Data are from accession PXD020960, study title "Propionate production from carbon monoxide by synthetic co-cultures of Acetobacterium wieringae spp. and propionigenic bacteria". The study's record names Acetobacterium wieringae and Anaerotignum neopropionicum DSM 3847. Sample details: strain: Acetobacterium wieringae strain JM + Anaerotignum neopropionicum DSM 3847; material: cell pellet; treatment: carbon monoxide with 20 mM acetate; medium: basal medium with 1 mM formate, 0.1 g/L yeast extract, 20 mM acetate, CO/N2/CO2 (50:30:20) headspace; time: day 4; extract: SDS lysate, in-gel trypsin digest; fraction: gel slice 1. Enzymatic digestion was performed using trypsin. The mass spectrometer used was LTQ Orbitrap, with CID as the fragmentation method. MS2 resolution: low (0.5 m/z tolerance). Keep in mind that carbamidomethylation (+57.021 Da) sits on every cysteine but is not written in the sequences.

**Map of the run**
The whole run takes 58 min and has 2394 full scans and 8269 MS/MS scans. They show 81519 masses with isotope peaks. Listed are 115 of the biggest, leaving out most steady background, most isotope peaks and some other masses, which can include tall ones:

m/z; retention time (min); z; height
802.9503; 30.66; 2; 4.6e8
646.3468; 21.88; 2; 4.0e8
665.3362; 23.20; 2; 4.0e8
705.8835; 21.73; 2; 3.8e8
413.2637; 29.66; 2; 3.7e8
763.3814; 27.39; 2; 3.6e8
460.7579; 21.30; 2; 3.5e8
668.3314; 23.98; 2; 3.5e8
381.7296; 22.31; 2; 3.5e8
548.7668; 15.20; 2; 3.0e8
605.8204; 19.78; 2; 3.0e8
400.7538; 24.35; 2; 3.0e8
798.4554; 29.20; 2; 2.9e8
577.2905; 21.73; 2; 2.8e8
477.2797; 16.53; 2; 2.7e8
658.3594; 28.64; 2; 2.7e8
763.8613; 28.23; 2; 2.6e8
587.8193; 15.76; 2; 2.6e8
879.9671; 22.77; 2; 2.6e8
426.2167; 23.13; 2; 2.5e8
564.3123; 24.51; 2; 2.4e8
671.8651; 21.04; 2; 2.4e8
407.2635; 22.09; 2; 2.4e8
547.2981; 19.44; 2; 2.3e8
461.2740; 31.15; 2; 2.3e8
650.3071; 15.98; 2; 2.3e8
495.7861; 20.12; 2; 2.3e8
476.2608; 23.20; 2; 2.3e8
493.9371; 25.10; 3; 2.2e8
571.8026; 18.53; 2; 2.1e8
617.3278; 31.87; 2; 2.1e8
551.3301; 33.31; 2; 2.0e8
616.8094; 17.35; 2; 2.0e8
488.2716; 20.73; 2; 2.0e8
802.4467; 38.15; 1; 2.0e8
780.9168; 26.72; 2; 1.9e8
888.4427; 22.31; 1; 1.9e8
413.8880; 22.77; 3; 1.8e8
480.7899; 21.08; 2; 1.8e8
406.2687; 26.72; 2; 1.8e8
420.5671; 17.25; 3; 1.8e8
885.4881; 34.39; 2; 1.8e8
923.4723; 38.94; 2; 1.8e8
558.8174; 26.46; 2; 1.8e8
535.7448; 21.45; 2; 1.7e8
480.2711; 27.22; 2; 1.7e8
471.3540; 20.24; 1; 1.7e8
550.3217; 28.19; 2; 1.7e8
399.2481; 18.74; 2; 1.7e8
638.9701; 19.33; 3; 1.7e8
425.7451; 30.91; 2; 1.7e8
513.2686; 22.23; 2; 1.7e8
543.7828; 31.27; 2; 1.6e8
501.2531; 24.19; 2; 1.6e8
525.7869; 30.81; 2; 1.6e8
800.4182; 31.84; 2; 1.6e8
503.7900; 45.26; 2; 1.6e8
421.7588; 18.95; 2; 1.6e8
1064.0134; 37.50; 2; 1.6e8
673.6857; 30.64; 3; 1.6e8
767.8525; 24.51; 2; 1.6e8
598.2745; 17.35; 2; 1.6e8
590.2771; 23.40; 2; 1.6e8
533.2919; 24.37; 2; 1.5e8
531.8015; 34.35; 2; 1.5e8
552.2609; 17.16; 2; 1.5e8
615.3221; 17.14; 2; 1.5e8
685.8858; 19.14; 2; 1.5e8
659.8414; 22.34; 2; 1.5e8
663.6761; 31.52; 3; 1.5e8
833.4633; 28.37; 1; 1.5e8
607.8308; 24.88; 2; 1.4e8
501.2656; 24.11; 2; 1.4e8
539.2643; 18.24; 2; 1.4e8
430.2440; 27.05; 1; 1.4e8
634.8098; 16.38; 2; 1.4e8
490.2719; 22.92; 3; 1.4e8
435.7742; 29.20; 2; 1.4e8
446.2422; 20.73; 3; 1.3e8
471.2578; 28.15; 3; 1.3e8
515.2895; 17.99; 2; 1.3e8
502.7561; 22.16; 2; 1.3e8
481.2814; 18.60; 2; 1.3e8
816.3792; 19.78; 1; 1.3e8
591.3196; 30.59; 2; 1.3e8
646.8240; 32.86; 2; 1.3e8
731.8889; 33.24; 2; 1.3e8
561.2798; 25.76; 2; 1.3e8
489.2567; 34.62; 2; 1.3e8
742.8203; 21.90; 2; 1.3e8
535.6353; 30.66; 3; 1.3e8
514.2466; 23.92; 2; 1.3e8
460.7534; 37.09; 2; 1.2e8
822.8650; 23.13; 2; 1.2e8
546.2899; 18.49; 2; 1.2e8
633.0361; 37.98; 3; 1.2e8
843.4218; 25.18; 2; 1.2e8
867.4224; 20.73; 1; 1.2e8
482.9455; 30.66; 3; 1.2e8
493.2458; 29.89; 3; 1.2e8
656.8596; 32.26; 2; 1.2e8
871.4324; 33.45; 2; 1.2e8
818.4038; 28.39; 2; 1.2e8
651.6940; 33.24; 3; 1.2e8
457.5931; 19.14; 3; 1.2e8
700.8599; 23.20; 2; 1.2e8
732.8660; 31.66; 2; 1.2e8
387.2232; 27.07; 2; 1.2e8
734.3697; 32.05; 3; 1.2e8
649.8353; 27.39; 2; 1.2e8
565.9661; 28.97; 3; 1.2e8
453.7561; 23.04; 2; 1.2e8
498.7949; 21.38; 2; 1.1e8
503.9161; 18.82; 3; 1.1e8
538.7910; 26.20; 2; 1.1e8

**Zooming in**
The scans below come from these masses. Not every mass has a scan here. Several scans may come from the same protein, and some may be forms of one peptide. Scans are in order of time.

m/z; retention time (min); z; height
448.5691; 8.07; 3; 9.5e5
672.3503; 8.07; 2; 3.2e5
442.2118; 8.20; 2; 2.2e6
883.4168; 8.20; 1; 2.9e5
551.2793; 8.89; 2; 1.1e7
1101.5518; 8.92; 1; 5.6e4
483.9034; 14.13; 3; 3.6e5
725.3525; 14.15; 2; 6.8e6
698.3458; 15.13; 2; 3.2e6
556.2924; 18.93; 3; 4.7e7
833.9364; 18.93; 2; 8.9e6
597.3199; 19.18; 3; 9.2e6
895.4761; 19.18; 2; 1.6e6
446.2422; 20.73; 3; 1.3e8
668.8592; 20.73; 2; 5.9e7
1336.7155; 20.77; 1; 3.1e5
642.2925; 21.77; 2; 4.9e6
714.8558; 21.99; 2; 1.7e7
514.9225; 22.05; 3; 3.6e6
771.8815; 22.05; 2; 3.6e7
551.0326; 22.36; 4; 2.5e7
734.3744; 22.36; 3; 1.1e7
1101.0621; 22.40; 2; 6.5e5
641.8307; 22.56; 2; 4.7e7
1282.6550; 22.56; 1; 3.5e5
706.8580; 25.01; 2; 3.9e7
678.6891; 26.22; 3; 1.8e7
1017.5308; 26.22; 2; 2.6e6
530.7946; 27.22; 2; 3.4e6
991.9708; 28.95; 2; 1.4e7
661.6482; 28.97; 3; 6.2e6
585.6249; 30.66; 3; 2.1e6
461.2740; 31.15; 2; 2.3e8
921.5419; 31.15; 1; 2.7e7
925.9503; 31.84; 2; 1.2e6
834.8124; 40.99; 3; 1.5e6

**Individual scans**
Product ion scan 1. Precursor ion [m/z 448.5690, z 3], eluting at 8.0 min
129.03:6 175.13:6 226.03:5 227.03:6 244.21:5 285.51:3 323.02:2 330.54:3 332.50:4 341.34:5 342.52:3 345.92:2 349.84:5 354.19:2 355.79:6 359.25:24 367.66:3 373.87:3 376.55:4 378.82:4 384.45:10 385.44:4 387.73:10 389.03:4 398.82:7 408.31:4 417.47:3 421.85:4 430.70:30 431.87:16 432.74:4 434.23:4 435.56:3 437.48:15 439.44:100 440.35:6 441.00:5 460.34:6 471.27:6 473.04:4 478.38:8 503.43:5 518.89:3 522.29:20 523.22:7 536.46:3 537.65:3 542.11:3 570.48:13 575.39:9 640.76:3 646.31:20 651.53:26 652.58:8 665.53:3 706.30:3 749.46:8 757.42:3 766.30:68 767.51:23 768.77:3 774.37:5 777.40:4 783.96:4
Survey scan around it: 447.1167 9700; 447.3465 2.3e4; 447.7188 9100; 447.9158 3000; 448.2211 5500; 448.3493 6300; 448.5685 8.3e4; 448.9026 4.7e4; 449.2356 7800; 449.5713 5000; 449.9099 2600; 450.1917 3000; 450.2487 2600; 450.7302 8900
Matched peaks: 387.73: y7++, 437.48: y8++, 460.34: y4, 471.27: b4, 478.38: b9++, 570.48: b5, 575.39: y5, 646.31: y6, 774.37: y7
Candidate peptides:
1) NKEVVQADAQNK: confident

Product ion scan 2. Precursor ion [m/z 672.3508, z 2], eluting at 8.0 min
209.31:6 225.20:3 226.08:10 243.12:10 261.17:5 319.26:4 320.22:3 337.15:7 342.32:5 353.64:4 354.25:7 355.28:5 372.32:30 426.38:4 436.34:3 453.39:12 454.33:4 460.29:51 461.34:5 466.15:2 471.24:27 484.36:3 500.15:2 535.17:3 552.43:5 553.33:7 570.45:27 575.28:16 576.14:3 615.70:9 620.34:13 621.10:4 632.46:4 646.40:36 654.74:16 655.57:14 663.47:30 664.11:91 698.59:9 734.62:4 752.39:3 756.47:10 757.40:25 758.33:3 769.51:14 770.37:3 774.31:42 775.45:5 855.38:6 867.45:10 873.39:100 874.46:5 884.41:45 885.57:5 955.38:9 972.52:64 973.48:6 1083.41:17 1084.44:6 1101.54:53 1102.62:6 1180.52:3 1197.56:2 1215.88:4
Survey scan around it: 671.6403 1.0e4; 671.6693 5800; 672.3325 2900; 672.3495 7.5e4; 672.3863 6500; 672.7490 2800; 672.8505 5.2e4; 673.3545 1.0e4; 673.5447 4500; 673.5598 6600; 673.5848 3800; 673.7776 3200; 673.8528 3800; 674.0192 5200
The same neutral mass as scan 1, at another charge and at about the same time. Recurring here: scan 1's b4, b5, y4, y5, y6 and y7.
Matched peaks: 225.20: b2-H2O, 226.08: b2-NH3, 243.12: b2, 261.17: y2, 354.25: b3-H2O, 372.32: b3, 453.39: b4-H2O, 460.29: y4, 461.34: y4 iso1, 471.24: b4, 552.43: b5-H2O, 553.33: b5-NH3, 570.45: b5, 575.28: y5, 576.14: y5 iso1, 615.70: y11++, 646.40: y6, 663.47: precursor-H2O++, 698.59: b6, 752.39: b7-NH3, 756.47: y7-H2O, 757.40: y7-NH3, 758.33: y7-NH3 iso1, 769.51: b7, 770.37: b7 iso1, 774.31: y7, 775.45: y7 iso1, 855.38: y8-H2O, 867.45: b8-NH3, 873.39: y8, 874.46: y8 iso1, 884.41: b8, 885.57: b8 iso1, 955.38: b9, 972.52: y9, 973.48: y9 iso1, 1083.41: b10, 1101.54: y10, 1102.62: y10 iso1, 1180.52: b11-NH3, 1197.56: b11
Candidate peptides:
1) NKEVVQADAQNK: confident

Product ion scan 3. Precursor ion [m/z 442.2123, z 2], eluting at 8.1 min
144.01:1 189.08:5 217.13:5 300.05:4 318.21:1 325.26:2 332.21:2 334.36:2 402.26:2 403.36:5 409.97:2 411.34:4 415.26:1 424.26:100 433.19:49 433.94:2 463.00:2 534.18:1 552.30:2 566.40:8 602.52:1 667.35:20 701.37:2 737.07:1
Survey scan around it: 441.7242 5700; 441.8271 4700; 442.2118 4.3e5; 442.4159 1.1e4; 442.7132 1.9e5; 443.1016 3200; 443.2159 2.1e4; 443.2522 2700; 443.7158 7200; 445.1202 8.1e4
Matched peaks: 189.08: a2, 217.13: b2, 300.05: b3-H2O, 318.21: b3, 332.21: y3, 334.36: y6++, 403.36: y4, 433.19: precursor-H2O++, 552.30: b5, 566.40: y5, 667.35: y6
Candidate peptides:
1) DTTYAANK: confident

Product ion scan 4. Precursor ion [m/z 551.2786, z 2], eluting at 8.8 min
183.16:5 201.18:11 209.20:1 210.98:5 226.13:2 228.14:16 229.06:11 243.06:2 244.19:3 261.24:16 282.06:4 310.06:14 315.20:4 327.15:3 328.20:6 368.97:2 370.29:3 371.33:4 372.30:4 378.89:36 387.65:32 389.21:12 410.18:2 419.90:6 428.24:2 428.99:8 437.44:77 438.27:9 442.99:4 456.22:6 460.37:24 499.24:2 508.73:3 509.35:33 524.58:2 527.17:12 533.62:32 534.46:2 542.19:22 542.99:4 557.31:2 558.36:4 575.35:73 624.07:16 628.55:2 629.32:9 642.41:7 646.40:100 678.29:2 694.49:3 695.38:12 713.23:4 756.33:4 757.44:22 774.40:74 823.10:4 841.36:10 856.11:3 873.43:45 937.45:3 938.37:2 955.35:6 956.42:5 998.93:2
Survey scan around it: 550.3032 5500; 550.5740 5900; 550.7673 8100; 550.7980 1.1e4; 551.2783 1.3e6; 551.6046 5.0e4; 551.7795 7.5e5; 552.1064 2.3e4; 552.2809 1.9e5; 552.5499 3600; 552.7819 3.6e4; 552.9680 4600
Relative to scan 1, the neutral mass is about 242.14 Da lighter. Shared peaks include that scan's y4, y5, y6, y7, y7++ and y8++. Moved by the same mass: that scan's b5 to 328.20 (b3 here).
Matched peaks: 201.18: a2, 210.98: b2-H2O, 244.19: y2-NH3, 261.24: y2, 310.06: b3-H2O, 328.20: b3, 371.33: y3-H2O, 372.30: y3-NH3, 378.89: y7-H2O++, 387.65: y7++, 389.21: y3, 437.44: y8++, 456.22: b4, 460.37: y4, 509.35: b5-H2O, 527.17: b5, 542.19: precursor-H2O++, 557.31: y5-H2O, 558.36: y5-NH3, 575.35: y5, 629.32: y6-NH3, 642.41: b6, 646.40: y6, 695.38: b7-H2O, 713.23: b7, 756.33: y7-H2O, 757.44: y7-NH3, 774.40: y7, 841.36: b8, 873.43: y8, 937.45: b9-H2O
Candidate peptides:
1) EVVQADAQNK: confident

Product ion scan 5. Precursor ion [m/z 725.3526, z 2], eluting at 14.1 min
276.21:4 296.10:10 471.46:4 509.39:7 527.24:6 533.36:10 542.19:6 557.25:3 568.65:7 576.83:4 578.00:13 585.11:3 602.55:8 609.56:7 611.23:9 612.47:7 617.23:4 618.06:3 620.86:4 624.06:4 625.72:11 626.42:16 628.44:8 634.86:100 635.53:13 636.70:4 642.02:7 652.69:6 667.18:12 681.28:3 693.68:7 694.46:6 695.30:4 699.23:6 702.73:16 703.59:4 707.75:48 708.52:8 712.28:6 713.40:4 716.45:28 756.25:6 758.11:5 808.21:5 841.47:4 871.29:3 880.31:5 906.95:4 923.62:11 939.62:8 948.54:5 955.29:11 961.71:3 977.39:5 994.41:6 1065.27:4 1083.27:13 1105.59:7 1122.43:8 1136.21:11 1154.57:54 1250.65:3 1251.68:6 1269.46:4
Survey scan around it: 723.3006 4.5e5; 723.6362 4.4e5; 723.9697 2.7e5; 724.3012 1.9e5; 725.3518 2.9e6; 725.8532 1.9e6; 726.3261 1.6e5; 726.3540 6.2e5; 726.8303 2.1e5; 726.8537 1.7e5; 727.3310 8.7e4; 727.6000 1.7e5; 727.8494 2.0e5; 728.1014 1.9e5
Against scan 4, the neutral mass is about 348.15 Da heavier. Recurring here: that scan's b5 and b8. Moved by the same mass, divided by the ion's charge: scan 4's y5 to 923.62 (y8 here), y6 to 994.41 (y9 here), y7 to 1122.43 (y10 here), y8++ to 611.23 (y11++ here).
Matched peaks: 296.10: y2, 509.39: b5-H2O, 527.24: b5, 578.00: b11++, 611.23: y11++, 634.86: b12++, 716.45: precursor-H2O++, 841.47: b8, 923.62: y8, 955.29: b9, 977.39: y9-NH3, 994.41: y9, 1122.43: y10, 1154.57: b11, 1250.65: b12-H2O, 1251.68: b12-NH3
Candidate peptides:
1) EVVQADAQNKANY: confident

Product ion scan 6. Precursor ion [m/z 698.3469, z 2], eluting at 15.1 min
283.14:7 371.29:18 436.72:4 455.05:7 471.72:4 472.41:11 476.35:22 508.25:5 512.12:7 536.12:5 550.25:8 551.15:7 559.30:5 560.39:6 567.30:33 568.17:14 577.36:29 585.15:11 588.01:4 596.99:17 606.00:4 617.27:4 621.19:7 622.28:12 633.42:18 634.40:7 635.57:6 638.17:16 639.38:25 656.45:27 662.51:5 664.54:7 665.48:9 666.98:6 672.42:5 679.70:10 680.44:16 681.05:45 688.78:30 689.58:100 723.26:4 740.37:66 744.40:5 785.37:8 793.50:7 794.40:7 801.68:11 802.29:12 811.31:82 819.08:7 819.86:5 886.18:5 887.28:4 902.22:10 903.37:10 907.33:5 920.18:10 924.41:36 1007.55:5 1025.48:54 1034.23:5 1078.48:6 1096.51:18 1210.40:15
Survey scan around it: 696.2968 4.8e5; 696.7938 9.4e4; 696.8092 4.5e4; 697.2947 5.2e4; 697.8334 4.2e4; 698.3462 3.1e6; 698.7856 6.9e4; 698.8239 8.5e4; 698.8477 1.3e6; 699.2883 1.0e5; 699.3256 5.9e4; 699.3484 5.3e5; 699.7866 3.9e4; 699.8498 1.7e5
Matched peaks: 283.14: b3-NH3, 371.29: b4, 455.05: b5-NH3, 472.41: b5, 476.35: y4, 559.30: y5-H2O, 560.39: y5-NH3, 567.30: b6-H2O, 568.17: b6-H2O iso1, 577.36: y5, 585.15: b6, 596.99: y11-H2O++, 606.00: y11++, 638.17: b7-H2O, 639.38: b7-NH3, 656.45: b7, 689.58: precursor-H2O++, 723.26: y6-NH3, 740.37: y6, 793.50: y7-H2O, 802.29: b8-NH3, 811.31: y7, 920.18: b9, 924.41: y8, 1007.55: y9-H2O, 1025.48: y9, 1078.48: y10-H2O, 1096.51: y10, 1210.40: y11
Candidate peptides:
1) NANATLAYTNTNK: confident

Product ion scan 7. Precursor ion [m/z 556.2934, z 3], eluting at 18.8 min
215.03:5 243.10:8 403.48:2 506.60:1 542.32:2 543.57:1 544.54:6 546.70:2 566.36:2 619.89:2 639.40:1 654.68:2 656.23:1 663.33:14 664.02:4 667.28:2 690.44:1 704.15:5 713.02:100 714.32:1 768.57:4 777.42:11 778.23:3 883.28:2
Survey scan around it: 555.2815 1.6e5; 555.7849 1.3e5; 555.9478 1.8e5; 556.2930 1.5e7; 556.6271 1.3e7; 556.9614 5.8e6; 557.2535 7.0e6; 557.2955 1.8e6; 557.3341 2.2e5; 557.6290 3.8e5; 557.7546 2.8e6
Matched peaks: 243.10: b2, 542.32: b10-H2O++, 566.36: y5, 663.33: y12++, 713.02: y13++, 777.42: y14++, 883.28: y8
Candidate peptides:
1) LEVSNIKDTTYAANK: confident

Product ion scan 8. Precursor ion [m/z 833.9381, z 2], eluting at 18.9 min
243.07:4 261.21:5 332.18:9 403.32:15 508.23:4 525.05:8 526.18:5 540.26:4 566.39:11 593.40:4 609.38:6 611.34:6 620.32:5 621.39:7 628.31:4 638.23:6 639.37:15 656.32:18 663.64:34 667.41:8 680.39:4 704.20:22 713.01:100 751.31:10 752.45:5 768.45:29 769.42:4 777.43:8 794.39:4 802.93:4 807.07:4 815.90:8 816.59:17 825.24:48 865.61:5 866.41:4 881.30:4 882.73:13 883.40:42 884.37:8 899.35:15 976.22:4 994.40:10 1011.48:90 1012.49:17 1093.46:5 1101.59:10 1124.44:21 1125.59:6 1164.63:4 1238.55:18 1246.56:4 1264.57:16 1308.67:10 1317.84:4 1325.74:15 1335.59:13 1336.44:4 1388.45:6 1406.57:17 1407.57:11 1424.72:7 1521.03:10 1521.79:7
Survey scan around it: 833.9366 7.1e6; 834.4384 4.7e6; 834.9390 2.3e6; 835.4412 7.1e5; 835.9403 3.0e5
Same neutral mass as scan 7, in a different charge state and at about the same time. Recurring here: that scan's y5, y8, y12++, y13++ and y14++.
Matched peaks: 261.21: y2, 332.18: y3, 403.32: y4, 525.05: b5-H2O, 566.39: y5, 628.31: a6, 638.23: b6-H2O, 639.37: b6-NH3, 656.32: b6, 663.64: y12++, 667.41: y6, 713.01: y13++, 751.31: y7-NH3, 752.45: y7-NH3 iso1, 768.45: y7, 769.42: y7 iso1, 777.43: y14++, 825.24: precursor-H2O++, 881.30: b8-H2O, 883.40: y8, 884.37: y8 iso1, 899.35: b8, 994.40: y9-NH3, 1011.48: y9, 1012.49: y9 iso1, 1101.59: b10, 1124.44: y10, 1125.59: y10 iso1, 1238.55: y11, 1246.56: b11-H2O, 1264.57: b11, 1308.67: y12-NH3, 1325.74: y12, 1335.59: b12, 1336.44: b12 iso1, 1406.57: b13, 1407.57: b13 iso1, 1424.72: y13
Candidate peptides:
1) LEVSNIKDTTYAANK: confident

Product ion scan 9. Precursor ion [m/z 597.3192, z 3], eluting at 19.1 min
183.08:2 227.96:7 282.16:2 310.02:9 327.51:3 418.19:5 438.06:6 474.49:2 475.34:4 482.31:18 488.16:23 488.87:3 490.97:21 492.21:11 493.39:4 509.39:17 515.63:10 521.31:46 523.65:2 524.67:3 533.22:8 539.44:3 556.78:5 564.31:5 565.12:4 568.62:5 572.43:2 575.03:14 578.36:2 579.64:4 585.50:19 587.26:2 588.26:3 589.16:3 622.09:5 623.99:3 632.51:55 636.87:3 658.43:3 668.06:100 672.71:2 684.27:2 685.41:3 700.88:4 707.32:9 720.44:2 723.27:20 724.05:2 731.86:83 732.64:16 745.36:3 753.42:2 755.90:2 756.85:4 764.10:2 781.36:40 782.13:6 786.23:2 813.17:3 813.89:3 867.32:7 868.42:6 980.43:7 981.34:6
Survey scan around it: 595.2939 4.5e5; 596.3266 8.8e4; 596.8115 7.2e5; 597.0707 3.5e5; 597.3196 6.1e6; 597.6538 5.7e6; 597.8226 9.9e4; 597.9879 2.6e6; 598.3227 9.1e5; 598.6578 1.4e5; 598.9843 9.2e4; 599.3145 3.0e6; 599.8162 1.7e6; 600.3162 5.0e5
Matched peaks: 475.34: y8++, 509.39: b5-H2O, 521.31: y14+++, 533.22: b10-H2O++, 539.44: y9++, 575.03: y10++, 632.51: y11++, 668.06: y12++, 707.32: y6, 723.27: y13-H2O++ or y13-NH3++, 731.86: y13++, 781.36: y14++
Candidate peptides:
1) EVVQADAQNKANYVLK: confident

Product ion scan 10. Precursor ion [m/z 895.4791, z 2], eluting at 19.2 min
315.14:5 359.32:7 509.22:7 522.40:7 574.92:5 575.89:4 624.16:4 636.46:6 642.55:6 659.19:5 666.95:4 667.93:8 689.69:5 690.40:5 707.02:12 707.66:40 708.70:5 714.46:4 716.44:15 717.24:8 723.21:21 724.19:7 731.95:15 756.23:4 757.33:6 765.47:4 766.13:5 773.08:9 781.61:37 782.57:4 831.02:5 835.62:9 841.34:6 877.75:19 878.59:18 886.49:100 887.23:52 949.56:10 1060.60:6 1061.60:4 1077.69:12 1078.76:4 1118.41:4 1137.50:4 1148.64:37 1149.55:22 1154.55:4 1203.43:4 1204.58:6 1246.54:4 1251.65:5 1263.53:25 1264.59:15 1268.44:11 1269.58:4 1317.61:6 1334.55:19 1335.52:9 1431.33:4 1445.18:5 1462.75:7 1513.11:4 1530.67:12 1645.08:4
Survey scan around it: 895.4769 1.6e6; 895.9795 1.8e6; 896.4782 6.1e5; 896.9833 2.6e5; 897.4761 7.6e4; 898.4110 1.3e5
The same neutral mass as scan 9, at another charge and at about the same time. Recurring here: that scan's y6, y10++, y12++, y13++ and y14++.
Matched peaks: 359.32: y3, 509.22: b5-H2O, 522.40: y4, 574.92: y10++, 624.16: b6-H2O, 636.46: y5, 667.93: y12++, 690.40: y6-NH3, 707.66: y6, 708.70: y6 iso1, 716.44: b13++, 731.95: y13++, 781.61: y14++, 831.02: y15++, 835.62: y7, 841.34: b8, 886.49: precursor-H2O++, 887.23: precursor-NH3++, 949.56: y8, 1060.60: y9-NH3, 1061.60: y9-NH3 iso1, 1077.69: y9, 1078.76: y9 iso1, 1137.50: b11-NH3, 1148.64: y10, 1149.55: y10 iso1, 1154.55: b11, 1246.54: y11-NH3, 1251.65: b12-NH3, 1263.53: y11, 1264.59: y11 iso1, 1268.44: b12, 1269.58: b12 iso1, 1317.61: y12-NH3, 1334.55: y12, 1335.52: y12 iso1, 1462.75: y13, 1530.67: b14
Candidate peptides:
1) EVVQADAQNKANYVLK: confident

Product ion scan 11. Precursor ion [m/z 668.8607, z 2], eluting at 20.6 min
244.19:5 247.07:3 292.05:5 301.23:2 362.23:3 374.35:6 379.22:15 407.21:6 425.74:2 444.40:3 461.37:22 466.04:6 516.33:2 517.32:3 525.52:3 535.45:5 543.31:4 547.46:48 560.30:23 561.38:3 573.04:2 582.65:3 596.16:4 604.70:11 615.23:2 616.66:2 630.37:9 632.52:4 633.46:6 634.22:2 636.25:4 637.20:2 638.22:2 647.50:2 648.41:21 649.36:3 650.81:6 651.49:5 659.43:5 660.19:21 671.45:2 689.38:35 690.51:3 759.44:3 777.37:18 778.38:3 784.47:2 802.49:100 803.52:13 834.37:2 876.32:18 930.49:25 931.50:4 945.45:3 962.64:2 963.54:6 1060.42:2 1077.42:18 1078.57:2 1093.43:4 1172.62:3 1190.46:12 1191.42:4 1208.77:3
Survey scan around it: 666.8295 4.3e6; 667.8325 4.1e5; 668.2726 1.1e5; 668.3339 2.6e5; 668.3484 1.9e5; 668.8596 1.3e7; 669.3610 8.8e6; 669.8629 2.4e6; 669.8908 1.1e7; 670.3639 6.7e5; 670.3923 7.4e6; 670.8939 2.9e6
Matched peaks: 244.19: b3, 374.35: y3, 379.22: a4, 407.21: b4, 461.37: y4, 517.32: b5-H2O, 535.45: b5, 543.31: y5-NH3, 547.46: y9++, 560.30: y5, 561.38: y5 iso1, 604.70: y10++, 630.37: b6-H2O, 633.46: y11++, 648.41: b6, 649.36: b6 iso1, 660.19: precursor-H2O++, 671.45: y6-H2O, 689.38: y6, 690.51: y6 iso1, 759.44: b7-H2O, 777.37: b7, 778.38: b7 iso1, 784.47: y7-H2O, 802.49: y7, 803.52: y7 iso1, 876.32: b8, 930.49: y8, 931.50: y8 iso1, 945.45: b9-H2O, 963.54: b9, 1060.42: b10-NH3, 1077.42: b10, 1078.57: b10 iso1, 1172.62: b11-H2O, 1190.46: b11, 1191.42: b11 iso1, 1208.77: y10
Candidate peptides:
1) AGDYKLEVSNIK: confident

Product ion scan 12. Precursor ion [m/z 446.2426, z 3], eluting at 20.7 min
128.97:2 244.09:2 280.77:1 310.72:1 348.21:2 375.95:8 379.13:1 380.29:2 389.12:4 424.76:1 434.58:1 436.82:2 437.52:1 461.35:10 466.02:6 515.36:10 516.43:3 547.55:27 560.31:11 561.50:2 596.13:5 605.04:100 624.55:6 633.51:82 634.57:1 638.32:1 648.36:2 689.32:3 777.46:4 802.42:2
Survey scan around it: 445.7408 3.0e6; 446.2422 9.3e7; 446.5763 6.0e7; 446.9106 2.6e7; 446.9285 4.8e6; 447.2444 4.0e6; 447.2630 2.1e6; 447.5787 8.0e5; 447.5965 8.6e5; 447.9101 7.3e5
Same neutral mass as scan 11, at another charge and at about the same time. Recurring here: that scan's b7, y4, y5, y6, y7, y9++, y10++ and y11++.
Matched peaks: 244.09: b3, 461.35: y4, 466.02: y8++, 547.55: y9++, 560.31: y5, 561.50: y5 iso1, 605.04: y10++, 624.55: y11-H2O++, 633.51: y11++, 648.36: b6, 689.32: y6, 777.46: b7, 802.42: y7
Candidate peptides:
1) AGDYKLEVSNIK: confident

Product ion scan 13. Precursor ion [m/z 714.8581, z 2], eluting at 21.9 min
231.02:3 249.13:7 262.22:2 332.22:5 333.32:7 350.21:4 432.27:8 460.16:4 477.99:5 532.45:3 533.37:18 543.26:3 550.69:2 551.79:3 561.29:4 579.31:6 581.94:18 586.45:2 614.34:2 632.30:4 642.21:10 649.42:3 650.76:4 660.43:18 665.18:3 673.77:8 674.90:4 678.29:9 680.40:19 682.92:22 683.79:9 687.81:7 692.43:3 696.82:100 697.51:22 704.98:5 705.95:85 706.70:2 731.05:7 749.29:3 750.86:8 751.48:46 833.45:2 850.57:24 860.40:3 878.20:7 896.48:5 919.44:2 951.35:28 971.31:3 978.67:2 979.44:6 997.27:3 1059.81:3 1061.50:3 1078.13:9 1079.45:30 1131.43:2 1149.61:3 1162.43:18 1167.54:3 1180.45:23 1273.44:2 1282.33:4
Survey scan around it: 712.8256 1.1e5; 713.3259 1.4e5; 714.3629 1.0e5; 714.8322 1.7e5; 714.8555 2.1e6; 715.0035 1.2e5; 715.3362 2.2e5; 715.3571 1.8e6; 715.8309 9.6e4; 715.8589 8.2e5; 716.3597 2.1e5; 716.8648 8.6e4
Matched peaks: 231.02: b2-H2O, 249.13: b2, 262.22: y2, 332.22: b3-H2O, 333.32: y3, 350.21: b3, 432.27: y4, 460.16: b4-H2O, 533.37: y5, 561.29: b5-H2O, 579.31: b5, 581.94: y11-H2O++, 660.43: b6-H2O, 678.29: b6, 680.40: y6, 705.95: precursor-H2O++, 749.29: b7, 751.48: y7, 833.45: y8-NH3, 850.57: y8, 896.48: b8, 951.35: y9, 979.44: b9-H2O, 1061.50: y10-H2O, 1079.45: y10, 1149.61: b11-H2O, 1167.54: b11, 1180.45: y11
Candidate peptides:
1) M[Oxidation]TTQTVAFTVADK: confident

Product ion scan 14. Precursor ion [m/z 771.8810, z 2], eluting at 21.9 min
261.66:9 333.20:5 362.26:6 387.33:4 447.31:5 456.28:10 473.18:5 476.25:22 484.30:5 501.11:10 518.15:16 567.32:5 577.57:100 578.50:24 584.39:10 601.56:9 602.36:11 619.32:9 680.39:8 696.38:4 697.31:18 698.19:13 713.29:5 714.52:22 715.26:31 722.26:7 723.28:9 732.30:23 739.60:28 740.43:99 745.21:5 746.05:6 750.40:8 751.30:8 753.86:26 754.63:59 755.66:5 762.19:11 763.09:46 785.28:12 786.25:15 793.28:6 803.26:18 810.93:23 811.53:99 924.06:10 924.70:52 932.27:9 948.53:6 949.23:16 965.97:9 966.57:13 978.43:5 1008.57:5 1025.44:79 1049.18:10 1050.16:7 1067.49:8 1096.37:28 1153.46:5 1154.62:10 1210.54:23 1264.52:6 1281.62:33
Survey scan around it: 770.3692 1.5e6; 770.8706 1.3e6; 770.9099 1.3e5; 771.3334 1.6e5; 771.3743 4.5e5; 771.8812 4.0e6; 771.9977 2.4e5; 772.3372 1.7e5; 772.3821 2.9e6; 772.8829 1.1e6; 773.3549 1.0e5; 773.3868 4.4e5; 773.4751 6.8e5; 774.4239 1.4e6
Relative to scan 6, the neutral mass is about 147.07 Da heavier. Shared peaks include scan 6's y4, y5, y6, y7, y8, y9, y10 and y11. Shifted by that mass: that scan's b4 to 518.15 (b5 here), b5 to 619.32 (b6 here), b6 to 732.30 (b7 here), b7 to 803.26 (b8 here), b9 to 1067.49 (b10 here).
Matched peaks: 333.20: b3, 362.26: y3, 447.31: b4, 476.25: y4, 501.11: b5-NH3, 518.15: b5, 577.57: y5, 578.50: y5 iso1, 602.36: b6-NH3, 619.32: b6, 715.26: b7-NH3, 722.26: y6-H2O, 723.28: y6-NH3, 732.30: b7, 740.43: y6, 763.09: precursor-H2O++, 785.28: b8-H2O, 786.25: b8-NH3, 793.28: y7-H2O, 803.26: b8, 811.53: y7, 924.70: y8, 948.53: b9-H2O, 966.57: b9, 1008.57: y9-NH3, 1025.44: y9, 1067.49: b10, 1096.37: y10, 1153.46: a11, 1210.54: y11, 1281.62: y12
Candidate peptides:
1) FNANATLAYTNTNK: confident

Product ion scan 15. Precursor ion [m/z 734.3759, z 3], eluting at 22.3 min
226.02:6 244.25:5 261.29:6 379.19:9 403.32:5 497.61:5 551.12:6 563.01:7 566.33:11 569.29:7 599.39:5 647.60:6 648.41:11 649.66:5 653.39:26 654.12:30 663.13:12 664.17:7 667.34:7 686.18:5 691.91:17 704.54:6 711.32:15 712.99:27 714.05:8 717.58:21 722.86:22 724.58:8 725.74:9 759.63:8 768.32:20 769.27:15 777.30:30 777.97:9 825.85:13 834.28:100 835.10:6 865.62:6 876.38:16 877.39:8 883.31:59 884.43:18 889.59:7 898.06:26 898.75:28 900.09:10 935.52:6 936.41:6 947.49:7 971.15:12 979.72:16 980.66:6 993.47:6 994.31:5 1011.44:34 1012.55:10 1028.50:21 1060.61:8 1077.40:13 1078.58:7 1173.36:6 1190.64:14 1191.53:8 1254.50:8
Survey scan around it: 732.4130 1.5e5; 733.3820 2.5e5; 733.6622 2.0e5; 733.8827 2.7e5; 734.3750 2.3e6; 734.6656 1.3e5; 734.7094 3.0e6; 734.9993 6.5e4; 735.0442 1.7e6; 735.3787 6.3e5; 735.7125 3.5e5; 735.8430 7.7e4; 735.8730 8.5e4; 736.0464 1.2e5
Relative to scan 8, the neutral mass is about 534.24 Da heavier. Shared peaks include that scan's y5, y6, y7, y8, y9 and y13++. Moved by the same mass: that scan's b6 to 1190.64 (b11 here).
Matched peaks: 226.02: b3-H2O, 563.01: y10++, 566.33: y5, 648.41: b6, 653.39: y17+++, 663.13: y12++, 667.34: y6, 691.91: y18+++, 712.99: y13++, 717.58: b13++, 768.32: y7, 777.30: b7 or y14++, 834.28: y15++, 876.38: b8, 877.39: b8 iso1, 883.31: y8, 884.43: y8 iso1, 898.06: y16++, 900.09: b16++, 971.15: b18++, 979.72: y17++, 993.47: y9-H2O, 1011.44: y9, 1012.55: y9 iso1, 1077.40: b10, 1078.58: b10 iso1, 1190.64: b11, 1191.53: b11 iso1
Candidate peptides:
1) AGDYKLEVSNIKDTTYAANK: confident

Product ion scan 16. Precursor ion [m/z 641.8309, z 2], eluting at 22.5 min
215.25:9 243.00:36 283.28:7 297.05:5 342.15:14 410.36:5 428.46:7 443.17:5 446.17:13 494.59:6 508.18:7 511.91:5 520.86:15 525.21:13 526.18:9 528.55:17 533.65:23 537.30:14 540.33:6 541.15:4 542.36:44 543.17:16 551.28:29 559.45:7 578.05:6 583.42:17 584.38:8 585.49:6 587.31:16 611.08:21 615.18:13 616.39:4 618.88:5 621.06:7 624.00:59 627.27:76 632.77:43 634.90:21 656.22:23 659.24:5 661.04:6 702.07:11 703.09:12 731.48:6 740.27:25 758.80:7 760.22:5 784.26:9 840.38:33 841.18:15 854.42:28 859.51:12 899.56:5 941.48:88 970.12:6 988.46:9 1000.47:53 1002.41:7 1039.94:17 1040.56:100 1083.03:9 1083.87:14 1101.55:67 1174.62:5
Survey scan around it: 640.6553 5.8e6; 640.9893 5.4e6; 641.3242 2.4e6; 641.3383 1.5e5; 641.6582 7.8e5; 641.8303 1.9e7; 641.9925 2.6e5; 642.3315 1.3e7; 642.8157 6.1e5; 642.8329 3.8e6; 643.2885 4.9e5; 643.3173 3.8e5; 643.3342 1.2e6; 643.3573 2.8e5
Against scan 8, this peptide measures about 384.21 Da lighter. Recurring here: that scan's b6, b8 and b10. Shifted by that mass: that scan's y6 to 283.28 (y2 here), y9 to 627.27 (y5 here), y10 to 740.27 (y6 here), y11 to 854.42 (y7 here), y12 to 941.48 (y8 here).
Matched peaks: 215.25: a2, 243.00: b2, 283.28: y2, 342.15: b3, 520.86: y9++, 525.21: b5-H2O, 551.28: b10++, 627.27: y5, 632.77: precursor-H2O++, 656.22: b6, 740.27: y6, 784.26: b7, 854.42: y7, 899.56: b8, 941.48: y8, 1000.47: b9, 1040.56: y9, 1101.55: b10
Candidate peptides:
1) LEVSNIKDTTY: confident

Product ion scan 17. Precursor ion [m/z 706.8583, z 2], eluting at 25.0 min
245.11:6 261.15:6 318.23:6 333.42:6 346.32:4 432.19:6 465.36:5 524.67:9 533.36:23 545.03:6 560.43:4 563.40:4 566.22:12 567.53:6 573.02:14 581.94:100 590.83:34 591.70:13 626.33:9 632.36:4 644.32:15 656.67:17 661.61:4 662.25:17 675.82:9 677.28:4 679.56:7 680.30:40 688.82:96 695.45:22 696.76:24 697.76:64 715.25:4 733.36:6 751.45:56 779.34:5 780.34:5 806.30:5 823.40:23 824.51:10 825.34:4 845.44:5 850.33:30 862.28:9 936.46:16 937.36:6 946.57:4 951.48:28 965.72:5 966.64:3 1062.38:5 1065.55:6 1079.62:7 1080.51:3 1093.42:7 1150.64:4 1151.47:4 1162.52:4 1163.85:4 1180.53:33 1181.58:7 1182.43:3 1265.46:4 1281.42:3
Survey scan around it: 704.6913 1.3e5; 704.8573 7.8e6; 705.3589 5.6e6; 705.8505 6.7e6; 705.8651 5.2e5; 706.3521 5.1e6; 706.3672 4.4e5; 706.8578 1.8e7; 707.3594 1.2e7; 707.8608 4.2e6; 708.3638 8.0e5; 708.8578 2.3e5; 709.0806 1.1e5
Against scan 13, this peptide measures about 16.00 Da lighter. Shared peaks include that scan's y4, y5, y6, y7, y8, y9, y10 and y11. Shifted by that mass: that scan's b6 to 662.25, b11 to 1151.47.
Matched peaks: 245.11: y2-NH3, 432.19: y4, 533.36: y5, 581.94: y11-H2O++, 590.83: y11++, 644.32: b6-H2O, 662.25: b6, 680.30: y6, 697.76: precursor-H2O++, 715.25: b7-H2O, 751.45: y7, 850.33: y8, 862.28: b8-H2O, 951.48: y9, 1079.62: y10, 1080.51: b10, 1151.47: b11, 1162.52: y11-H2O, 1180.53: y11, 1181.58: y11 iso1
Candidate peptides:
1) MTTQTVAFTVADK: confident

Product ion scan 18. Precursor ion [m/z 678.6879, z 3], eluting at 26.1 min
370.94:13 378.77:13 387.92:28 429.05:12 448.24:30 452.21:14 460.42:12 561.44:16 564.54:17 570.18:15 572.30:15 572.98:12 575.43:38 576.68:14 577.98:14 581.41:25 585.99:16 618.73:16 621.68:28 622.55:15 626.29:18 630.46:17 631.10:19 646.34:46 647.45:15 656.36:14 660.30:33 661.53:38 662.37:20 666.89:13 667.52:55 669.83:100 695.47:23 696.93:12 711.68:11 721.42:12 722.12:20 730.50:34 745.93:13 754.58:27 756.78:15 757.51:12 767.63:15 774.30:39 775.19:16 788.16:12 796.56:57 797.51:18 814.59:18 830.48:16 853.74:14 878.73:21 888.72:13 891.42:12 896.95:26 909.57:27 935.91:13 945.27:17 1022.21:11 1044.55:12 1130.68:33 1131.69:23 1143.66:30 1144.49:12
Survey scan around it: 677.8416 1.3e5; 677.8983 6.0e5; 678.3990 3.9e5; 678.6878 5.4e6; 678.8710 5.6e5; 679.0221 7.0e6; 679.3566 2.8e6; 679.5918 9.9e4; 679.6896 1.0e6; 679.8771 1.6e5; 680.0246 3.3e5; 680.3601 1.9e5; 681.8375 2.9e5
Against scan 2, the neutral mass is about 690.35 Da heavier. Shared peaks include that scan's y4, y5, y6 and y7.
Matched peaks: 460.42: y4, 575.43: y5, 581.41: b10++, 631.10: b11++, 646.34: y6, 647.45: y6 iso1, 730.50: b13++, 745.93: y13++, 774.30: y7, 775.19: y7 iso1, 796.56: y14++
Candidate peptides:
1) ELTVTFNKEVVQADAQNK: probable

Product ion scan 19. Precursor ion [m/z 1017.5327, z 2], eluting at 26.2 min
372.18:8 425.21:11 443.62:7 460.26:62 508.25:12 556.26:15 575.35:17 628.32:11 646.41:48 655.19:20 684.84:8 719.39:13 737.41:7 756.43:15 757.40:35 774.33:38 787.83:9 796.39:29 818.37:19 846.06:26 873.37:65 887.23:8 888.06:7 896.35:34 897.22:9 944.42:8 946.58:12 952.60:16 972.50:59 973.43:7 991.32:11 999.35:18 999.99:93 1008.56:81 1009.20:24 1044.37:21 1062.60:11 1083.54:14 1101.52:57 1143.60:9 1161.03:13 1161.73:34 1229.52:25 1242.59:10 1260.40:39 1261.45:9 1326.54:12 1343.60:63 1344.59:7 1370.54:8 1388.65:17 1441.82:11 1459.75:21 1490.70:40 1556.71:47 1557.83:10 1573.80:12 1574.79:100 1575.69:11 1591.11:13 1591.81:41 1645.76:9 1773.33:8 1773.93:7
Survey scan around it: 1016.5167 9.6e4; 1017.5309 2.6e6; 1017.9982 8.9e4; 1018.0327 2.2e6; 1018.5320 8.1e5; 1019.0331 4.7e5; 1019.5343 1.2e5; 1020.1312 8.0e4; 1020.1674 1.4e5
The same neutral mass as scan 18, at another charge and at about the same time. Shared peaks include that scan's y4, y5, y6, y7 and y14++.
Matched peaks: 372.18: y3-NH3, 425.21: b4-H2O, 460.26: y4, 575.35: y5, 628.32: y6-H2O, 646.41: y6, 756.43: y7-H2O, 774.33: y7, 796.39: y14++, 846.06: y15++, 873.37: y8, 896.35: y16++, 972.50: y9, 973.43: y9 iso1, 1008.56: precursor-H2O++, 1062.60: b9, 1083.54: y10-H2O, 1101.52: y10, 1143.60: b10-H2O, 1161.73: b10, 1229.52: y11, 1242.59: b11-H2O, 1343.60: y12, 1344.59: y12 iso1, 1370.54: b12-H2O, 1388.65: b12, 1441.82: b13-H2O, 1459.75: b13, 1490.70: y13, 1556.71: b14-H2O, 1557.83: b14-H2O iso1, 1573.80: y14-H2O, 1574.79: b14, 1575.69: b14 iso1, 1591.81: y14, 1645.76: b15
Candidate peptides:
1) ELTVTFNKEVVQADAQNK: confident

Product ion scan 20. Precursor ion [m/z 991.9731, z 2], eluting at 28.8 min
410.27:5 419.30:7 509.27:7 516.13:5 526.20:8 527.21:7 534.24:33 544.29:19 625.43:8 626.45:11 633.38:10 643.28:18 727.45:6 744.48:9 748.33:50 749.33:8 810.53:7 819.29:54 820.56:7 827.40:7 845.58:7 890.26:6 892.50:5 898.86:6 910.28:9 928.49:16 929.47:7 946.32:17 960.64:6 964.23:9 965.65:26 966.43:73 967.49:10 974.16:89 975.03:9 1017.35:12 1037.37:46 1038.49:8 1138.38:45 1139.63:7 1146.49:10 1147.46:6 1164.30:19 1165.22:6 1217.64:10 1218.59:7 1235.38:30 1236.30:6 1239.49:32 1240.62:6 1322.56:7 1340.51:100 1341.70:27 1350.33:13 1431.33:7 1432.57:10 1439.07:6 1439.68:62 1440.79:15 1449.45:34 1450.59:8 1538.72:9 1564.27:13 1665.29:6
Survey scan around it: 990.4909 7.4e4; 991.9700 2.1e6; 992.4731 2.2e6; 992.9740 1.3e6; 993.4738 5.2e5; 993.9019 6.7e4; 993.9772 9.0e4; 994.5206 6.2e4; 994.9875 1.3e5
Matched peaks: 419.30: y4, 526.20: b6-H2O, 534.24: y5, 544.29: b6, 633.38: y6, 643.28: b7, 744.48: b8, 748.33: y7, 749.33: y7 iso1, 819.29: y8, 827.40: b9-H2O, 898.86: y18++, 928.49: b10-H2O, 929.47: b10-H2O iso1, 946.32: b10, 966.43: y9, 967.49: y9 iso1, 1017.35: b11, 1037.37: y10, 1038.49: y10 iso1, 1138.38: y11, 1146.49: b12-H2O, 1164.30: b12, 1165.22: b12 iso1, 1217.64: b13-H2O, 1235.38: b13, 1236.30: b13 iso1, 1239.49: y12, 1240.62: y12 iso1, 1340.51: y13, 1341.70: y13 iso1, 1350.33: b14, 1432.57: b15-NH3, 1439.68: y14, 1440.79: y14 iso1, 1449.45: b15, 1450.59: b15 iso1, 1538.72: y15
Candidate peptides:
1) DASGNVVTTTAFADVDTNGK: confident

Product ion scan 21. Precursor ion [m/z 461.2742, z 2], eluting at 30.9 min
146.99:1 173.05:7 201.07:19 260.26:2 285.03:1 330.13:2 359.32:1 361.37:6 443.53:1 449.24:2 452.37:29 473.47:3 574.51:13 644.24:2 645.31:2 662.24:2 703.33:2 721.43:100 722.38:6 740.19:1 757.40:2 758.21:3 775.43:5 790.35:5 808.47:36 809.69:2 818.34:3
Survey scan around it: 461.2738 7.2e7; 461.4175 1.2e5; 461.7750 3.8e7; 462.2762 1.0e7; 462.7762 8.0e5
Matched peaks: 173.05: a2, 201.07: b2, 260.26: y2, 330.13: b3-H2O, 359.32: y3, 361.37: y6++, 449.24: b4, 452.37: precursor-H2O++, 473.47: y4, 574.51: y5, 703.33: y6-H2O, 721.43: y6, 722.38: y6 iso1, 775.43: b7, 790.35: y7-H2O, 808.47: y7
Candidate peptides:
1) ISFTNVLK: confident

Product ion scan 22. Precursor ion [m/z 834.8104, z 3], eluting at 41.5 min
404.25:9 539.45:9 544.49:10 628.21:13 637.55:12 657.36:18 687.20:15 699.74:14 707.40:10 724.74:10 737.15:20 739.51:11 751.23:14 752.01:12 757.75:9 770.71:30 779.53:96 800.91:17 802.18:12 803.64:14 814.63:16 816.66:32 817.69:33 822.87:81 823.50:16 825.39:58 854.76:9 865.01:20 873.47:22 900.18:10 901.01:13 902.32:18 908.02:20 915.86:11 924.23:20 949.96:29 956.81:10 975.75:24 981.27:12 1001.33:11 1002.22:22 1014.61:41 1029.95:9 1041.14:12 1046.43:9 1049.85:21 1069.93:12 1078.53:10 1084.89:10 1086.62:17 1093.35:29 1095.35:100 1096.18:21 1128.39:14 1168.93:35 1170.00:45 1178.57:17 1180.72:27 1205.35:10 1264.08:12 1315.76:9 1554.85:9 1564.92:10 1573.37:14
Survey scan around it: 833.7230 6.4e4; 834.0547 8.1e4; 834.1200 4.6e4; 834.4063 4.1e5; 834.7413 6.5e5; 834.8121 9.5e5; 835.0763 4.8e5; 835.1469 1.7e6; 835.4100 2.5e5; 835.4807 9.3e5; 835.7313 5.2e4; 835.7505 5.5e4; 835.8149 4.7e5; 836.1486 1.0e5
Matched peaks: 404.25: y4, 739.51: b8-H2O, 800.91: b16++, 873.47: y17++, 901.01: b18++, 924.23: y18++, 1014.61: b20++, 1041.14: b21-H2O++, 1078.53: b22++, 1095.35: y22++, 1170.00: b24-H2O++, 1178.57: b24++, 1315.76: y13
Candidate peptides:
1) VTILGTATYPVATNVVTVQVAGTVK: probable

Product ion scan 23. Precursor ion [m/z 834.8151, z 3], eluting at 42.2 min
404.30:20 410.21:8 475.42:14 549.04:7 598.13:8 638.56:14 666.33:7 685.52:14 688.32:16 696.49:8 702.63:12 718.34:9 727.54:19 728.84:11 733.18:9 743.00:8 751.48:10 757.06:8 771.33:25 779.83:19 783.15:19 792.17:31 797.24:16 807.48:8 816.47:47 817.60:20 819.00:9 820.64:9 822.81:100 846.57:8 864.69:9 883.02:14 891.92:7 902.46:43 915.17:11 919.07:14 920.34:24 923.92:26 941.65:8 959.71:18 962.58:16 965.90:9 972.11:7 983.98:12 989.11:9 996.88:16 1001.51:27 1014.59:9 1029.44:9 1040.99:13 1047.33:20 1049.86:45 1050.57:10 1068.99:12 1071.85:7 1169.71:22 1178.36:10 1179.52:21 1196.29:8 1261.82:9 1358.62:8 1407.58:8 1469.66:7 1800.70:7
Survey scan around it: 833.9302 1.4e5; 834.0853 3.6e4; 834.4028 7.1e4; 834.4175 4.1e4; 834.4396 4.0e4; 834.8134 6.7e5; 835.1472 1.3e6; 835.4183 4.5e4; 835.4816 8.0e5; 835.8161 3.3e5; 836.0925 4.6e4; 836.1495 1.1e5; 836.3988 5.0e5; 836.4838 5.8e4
Same precursor as scan 22. Recurring here: scan 22's b20++, y4 and y18++.
Matched peaks: 404.30: y4, 410.21: b4-NH3, 475.42: y5, 751.48: b15++, 792.17: y16++, 891.92: b18-H2O++, 902.46: y9, 915.17: y18-H2O++, 920.34: b9, 923.92: y18++, 959.71: y19++, 1001.51: y10, 1014.59: b20++, 1040.99: b21-H2O++, 1049.86: b21++, 1169.71: b24-H2O++ or b12-H2O
Candidate peptides:
1) VTILGTATYPVATNVVTVQVAGTVK: probable

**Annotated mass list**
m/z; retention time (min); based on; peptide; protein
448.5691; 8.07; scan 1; NKEVVQADAQNK; Clostridial hydrophobic W (A0A5D0WNU2)
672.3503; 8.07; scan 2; NKEVVQADAQNK; Clostridial hydrophobic W (A0A5D0WNU2)
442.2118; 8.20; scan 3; DTTYAANK; Clostridial hydrophobic W (A0A5D0WNU2)
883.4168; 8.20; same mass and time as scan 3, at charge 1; DTTYAANK; Clostridial hydrophobic W (A0A5D0WNU2)
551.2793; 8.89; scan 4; EVVQADAQNK; Clostridial hydrophobic W (A0A5D0WNU2)
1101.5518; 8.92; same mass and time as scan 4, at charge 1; EVVQADAQNK; Clostridial hydrophobic W (A0A5D0WNU2)
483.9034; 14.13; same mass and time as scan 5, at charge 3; EVVQADAQNKANY; Clostridial hydrophobic W (A0A5D0WNU2)
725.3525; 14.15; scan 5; EVVQADAQNKANY; Clostridial hydrophobic W (A0A5D0WNU2)
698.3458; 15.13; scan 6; NANATLAYTNTNK; Clostridial hydrophobic W (A0A5D0WNU2)
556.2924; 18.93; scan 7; LEVSNIKDTTYAANK; Clostridial hydrophobic W (A0A5D0WNU2)
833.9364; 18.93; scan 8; LEVSNIKDTTYAANK; Clostridial hydrophobic W (A0A5D0WNU2)
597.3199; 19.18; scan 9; EVVQADAQNKANYVLK; Clostridial hydrophobic W (A0A5D0WNU2)
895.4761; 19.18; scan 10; EVVQADAQNKANYVLK; Clostridial hydrophobic W (A0A5D0WNU2)
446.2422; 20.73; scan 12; AGDYKLEVSNIK; Clostridial hydrophobic W (A0A5D0WNU2)
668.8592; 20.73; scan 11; AGDYKLEVSNIK; Clostridial hydrophobic W (A0A5D0WNU2)
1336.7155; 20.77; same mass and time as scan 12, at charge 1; AGDYKLEVSNIK; Clostridial hydrophobic W (A0A5D0WNU2)
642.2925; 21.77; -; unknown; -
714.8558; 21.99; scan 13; M[Oxidation]TTQTVAFTVADK; Clostridial hydrophobic W (A0A5D0WNU2)
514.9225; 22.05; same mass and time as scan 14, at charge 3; FNANATLAYTNTNK; Clostridial hydrophobic W (A0A5D0WNU2)
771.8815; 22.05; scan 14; FNANATLAYTNTNK; Clostridial hydrophobic W (A0A5D0WNU2)
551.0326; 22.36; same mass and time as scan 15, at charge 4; AGDYKLEVSNIKDTTYAANK; Clostridial hydrophobic W (A0A5D0WNU2)
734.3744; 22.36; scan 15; AGDYKLEVSNIKDTTYAANK; Clostridial hydrophobic W (A0A5D0WNU2)
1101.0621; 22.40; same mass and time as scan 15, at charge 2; AGDYKLEVSNIKDTTYAANK; Clostridial hydrophobic W (A0A5D0WNU2)
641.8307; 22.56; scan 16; LEVSNIKDTTY; Clostridial hydrophobic W (A0A5D0WNU2)
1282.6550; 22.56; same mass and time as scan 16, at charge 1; LEVSNIKDTTY; Clostridial hydrophobic W (A0A5D0WNU2)
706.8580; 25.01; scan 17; MTTQTVAFTVADK; Clostridial hydrophobic W (A0A5D0WNU2)
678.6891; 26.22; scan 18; ELTVTFNKEVVQADAQNK; Clostridial hydrophobic W (A0A5D0WNU2)
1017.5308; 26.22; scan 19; ELTVTFNKEVVQADAQNK; Clostridial hydrophobic W (A0A5D0WNU2)
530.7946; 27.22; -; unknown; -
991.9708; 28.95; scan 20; DASGNVVTTTAFADVDTNGK; Clostridial hydrophobic W (A0A5D0WNU2)
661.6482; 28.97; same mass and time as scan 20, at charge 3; DASGNVVTTTAFADVDTNGK; Clostridial hydrophobic W (A0A5D0WNU2)
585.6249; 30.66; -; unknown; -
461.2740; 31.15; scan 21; ISFTNVLK; Clostridial hydrophobic W (A0A5D0WNU2)
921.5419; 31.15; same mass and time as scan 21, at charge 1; ISFTNVLK; Clostridial hydrophobic W (A0A5D0WNU2)
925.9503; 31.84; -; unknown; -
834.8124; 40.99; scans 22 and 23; VTILGTATYPVATNVVTVQVAGTVK; Clostridial hydrophobic W (A0A5D0WNU2)

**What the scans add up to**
- Scans 1, 2, 3, 4, 5, 6, 7, 8, 9, 10, 11, 12, 13, 14, 15, 16, 17, 18, 19, 20, 21, 22 and 23: 16 peptides of Clostridial hydrophobic W (FXB42_07820, A0A5D0WNU2). These scans cover residues 570-627, 631-671 and 735-759 of its 1113 residues.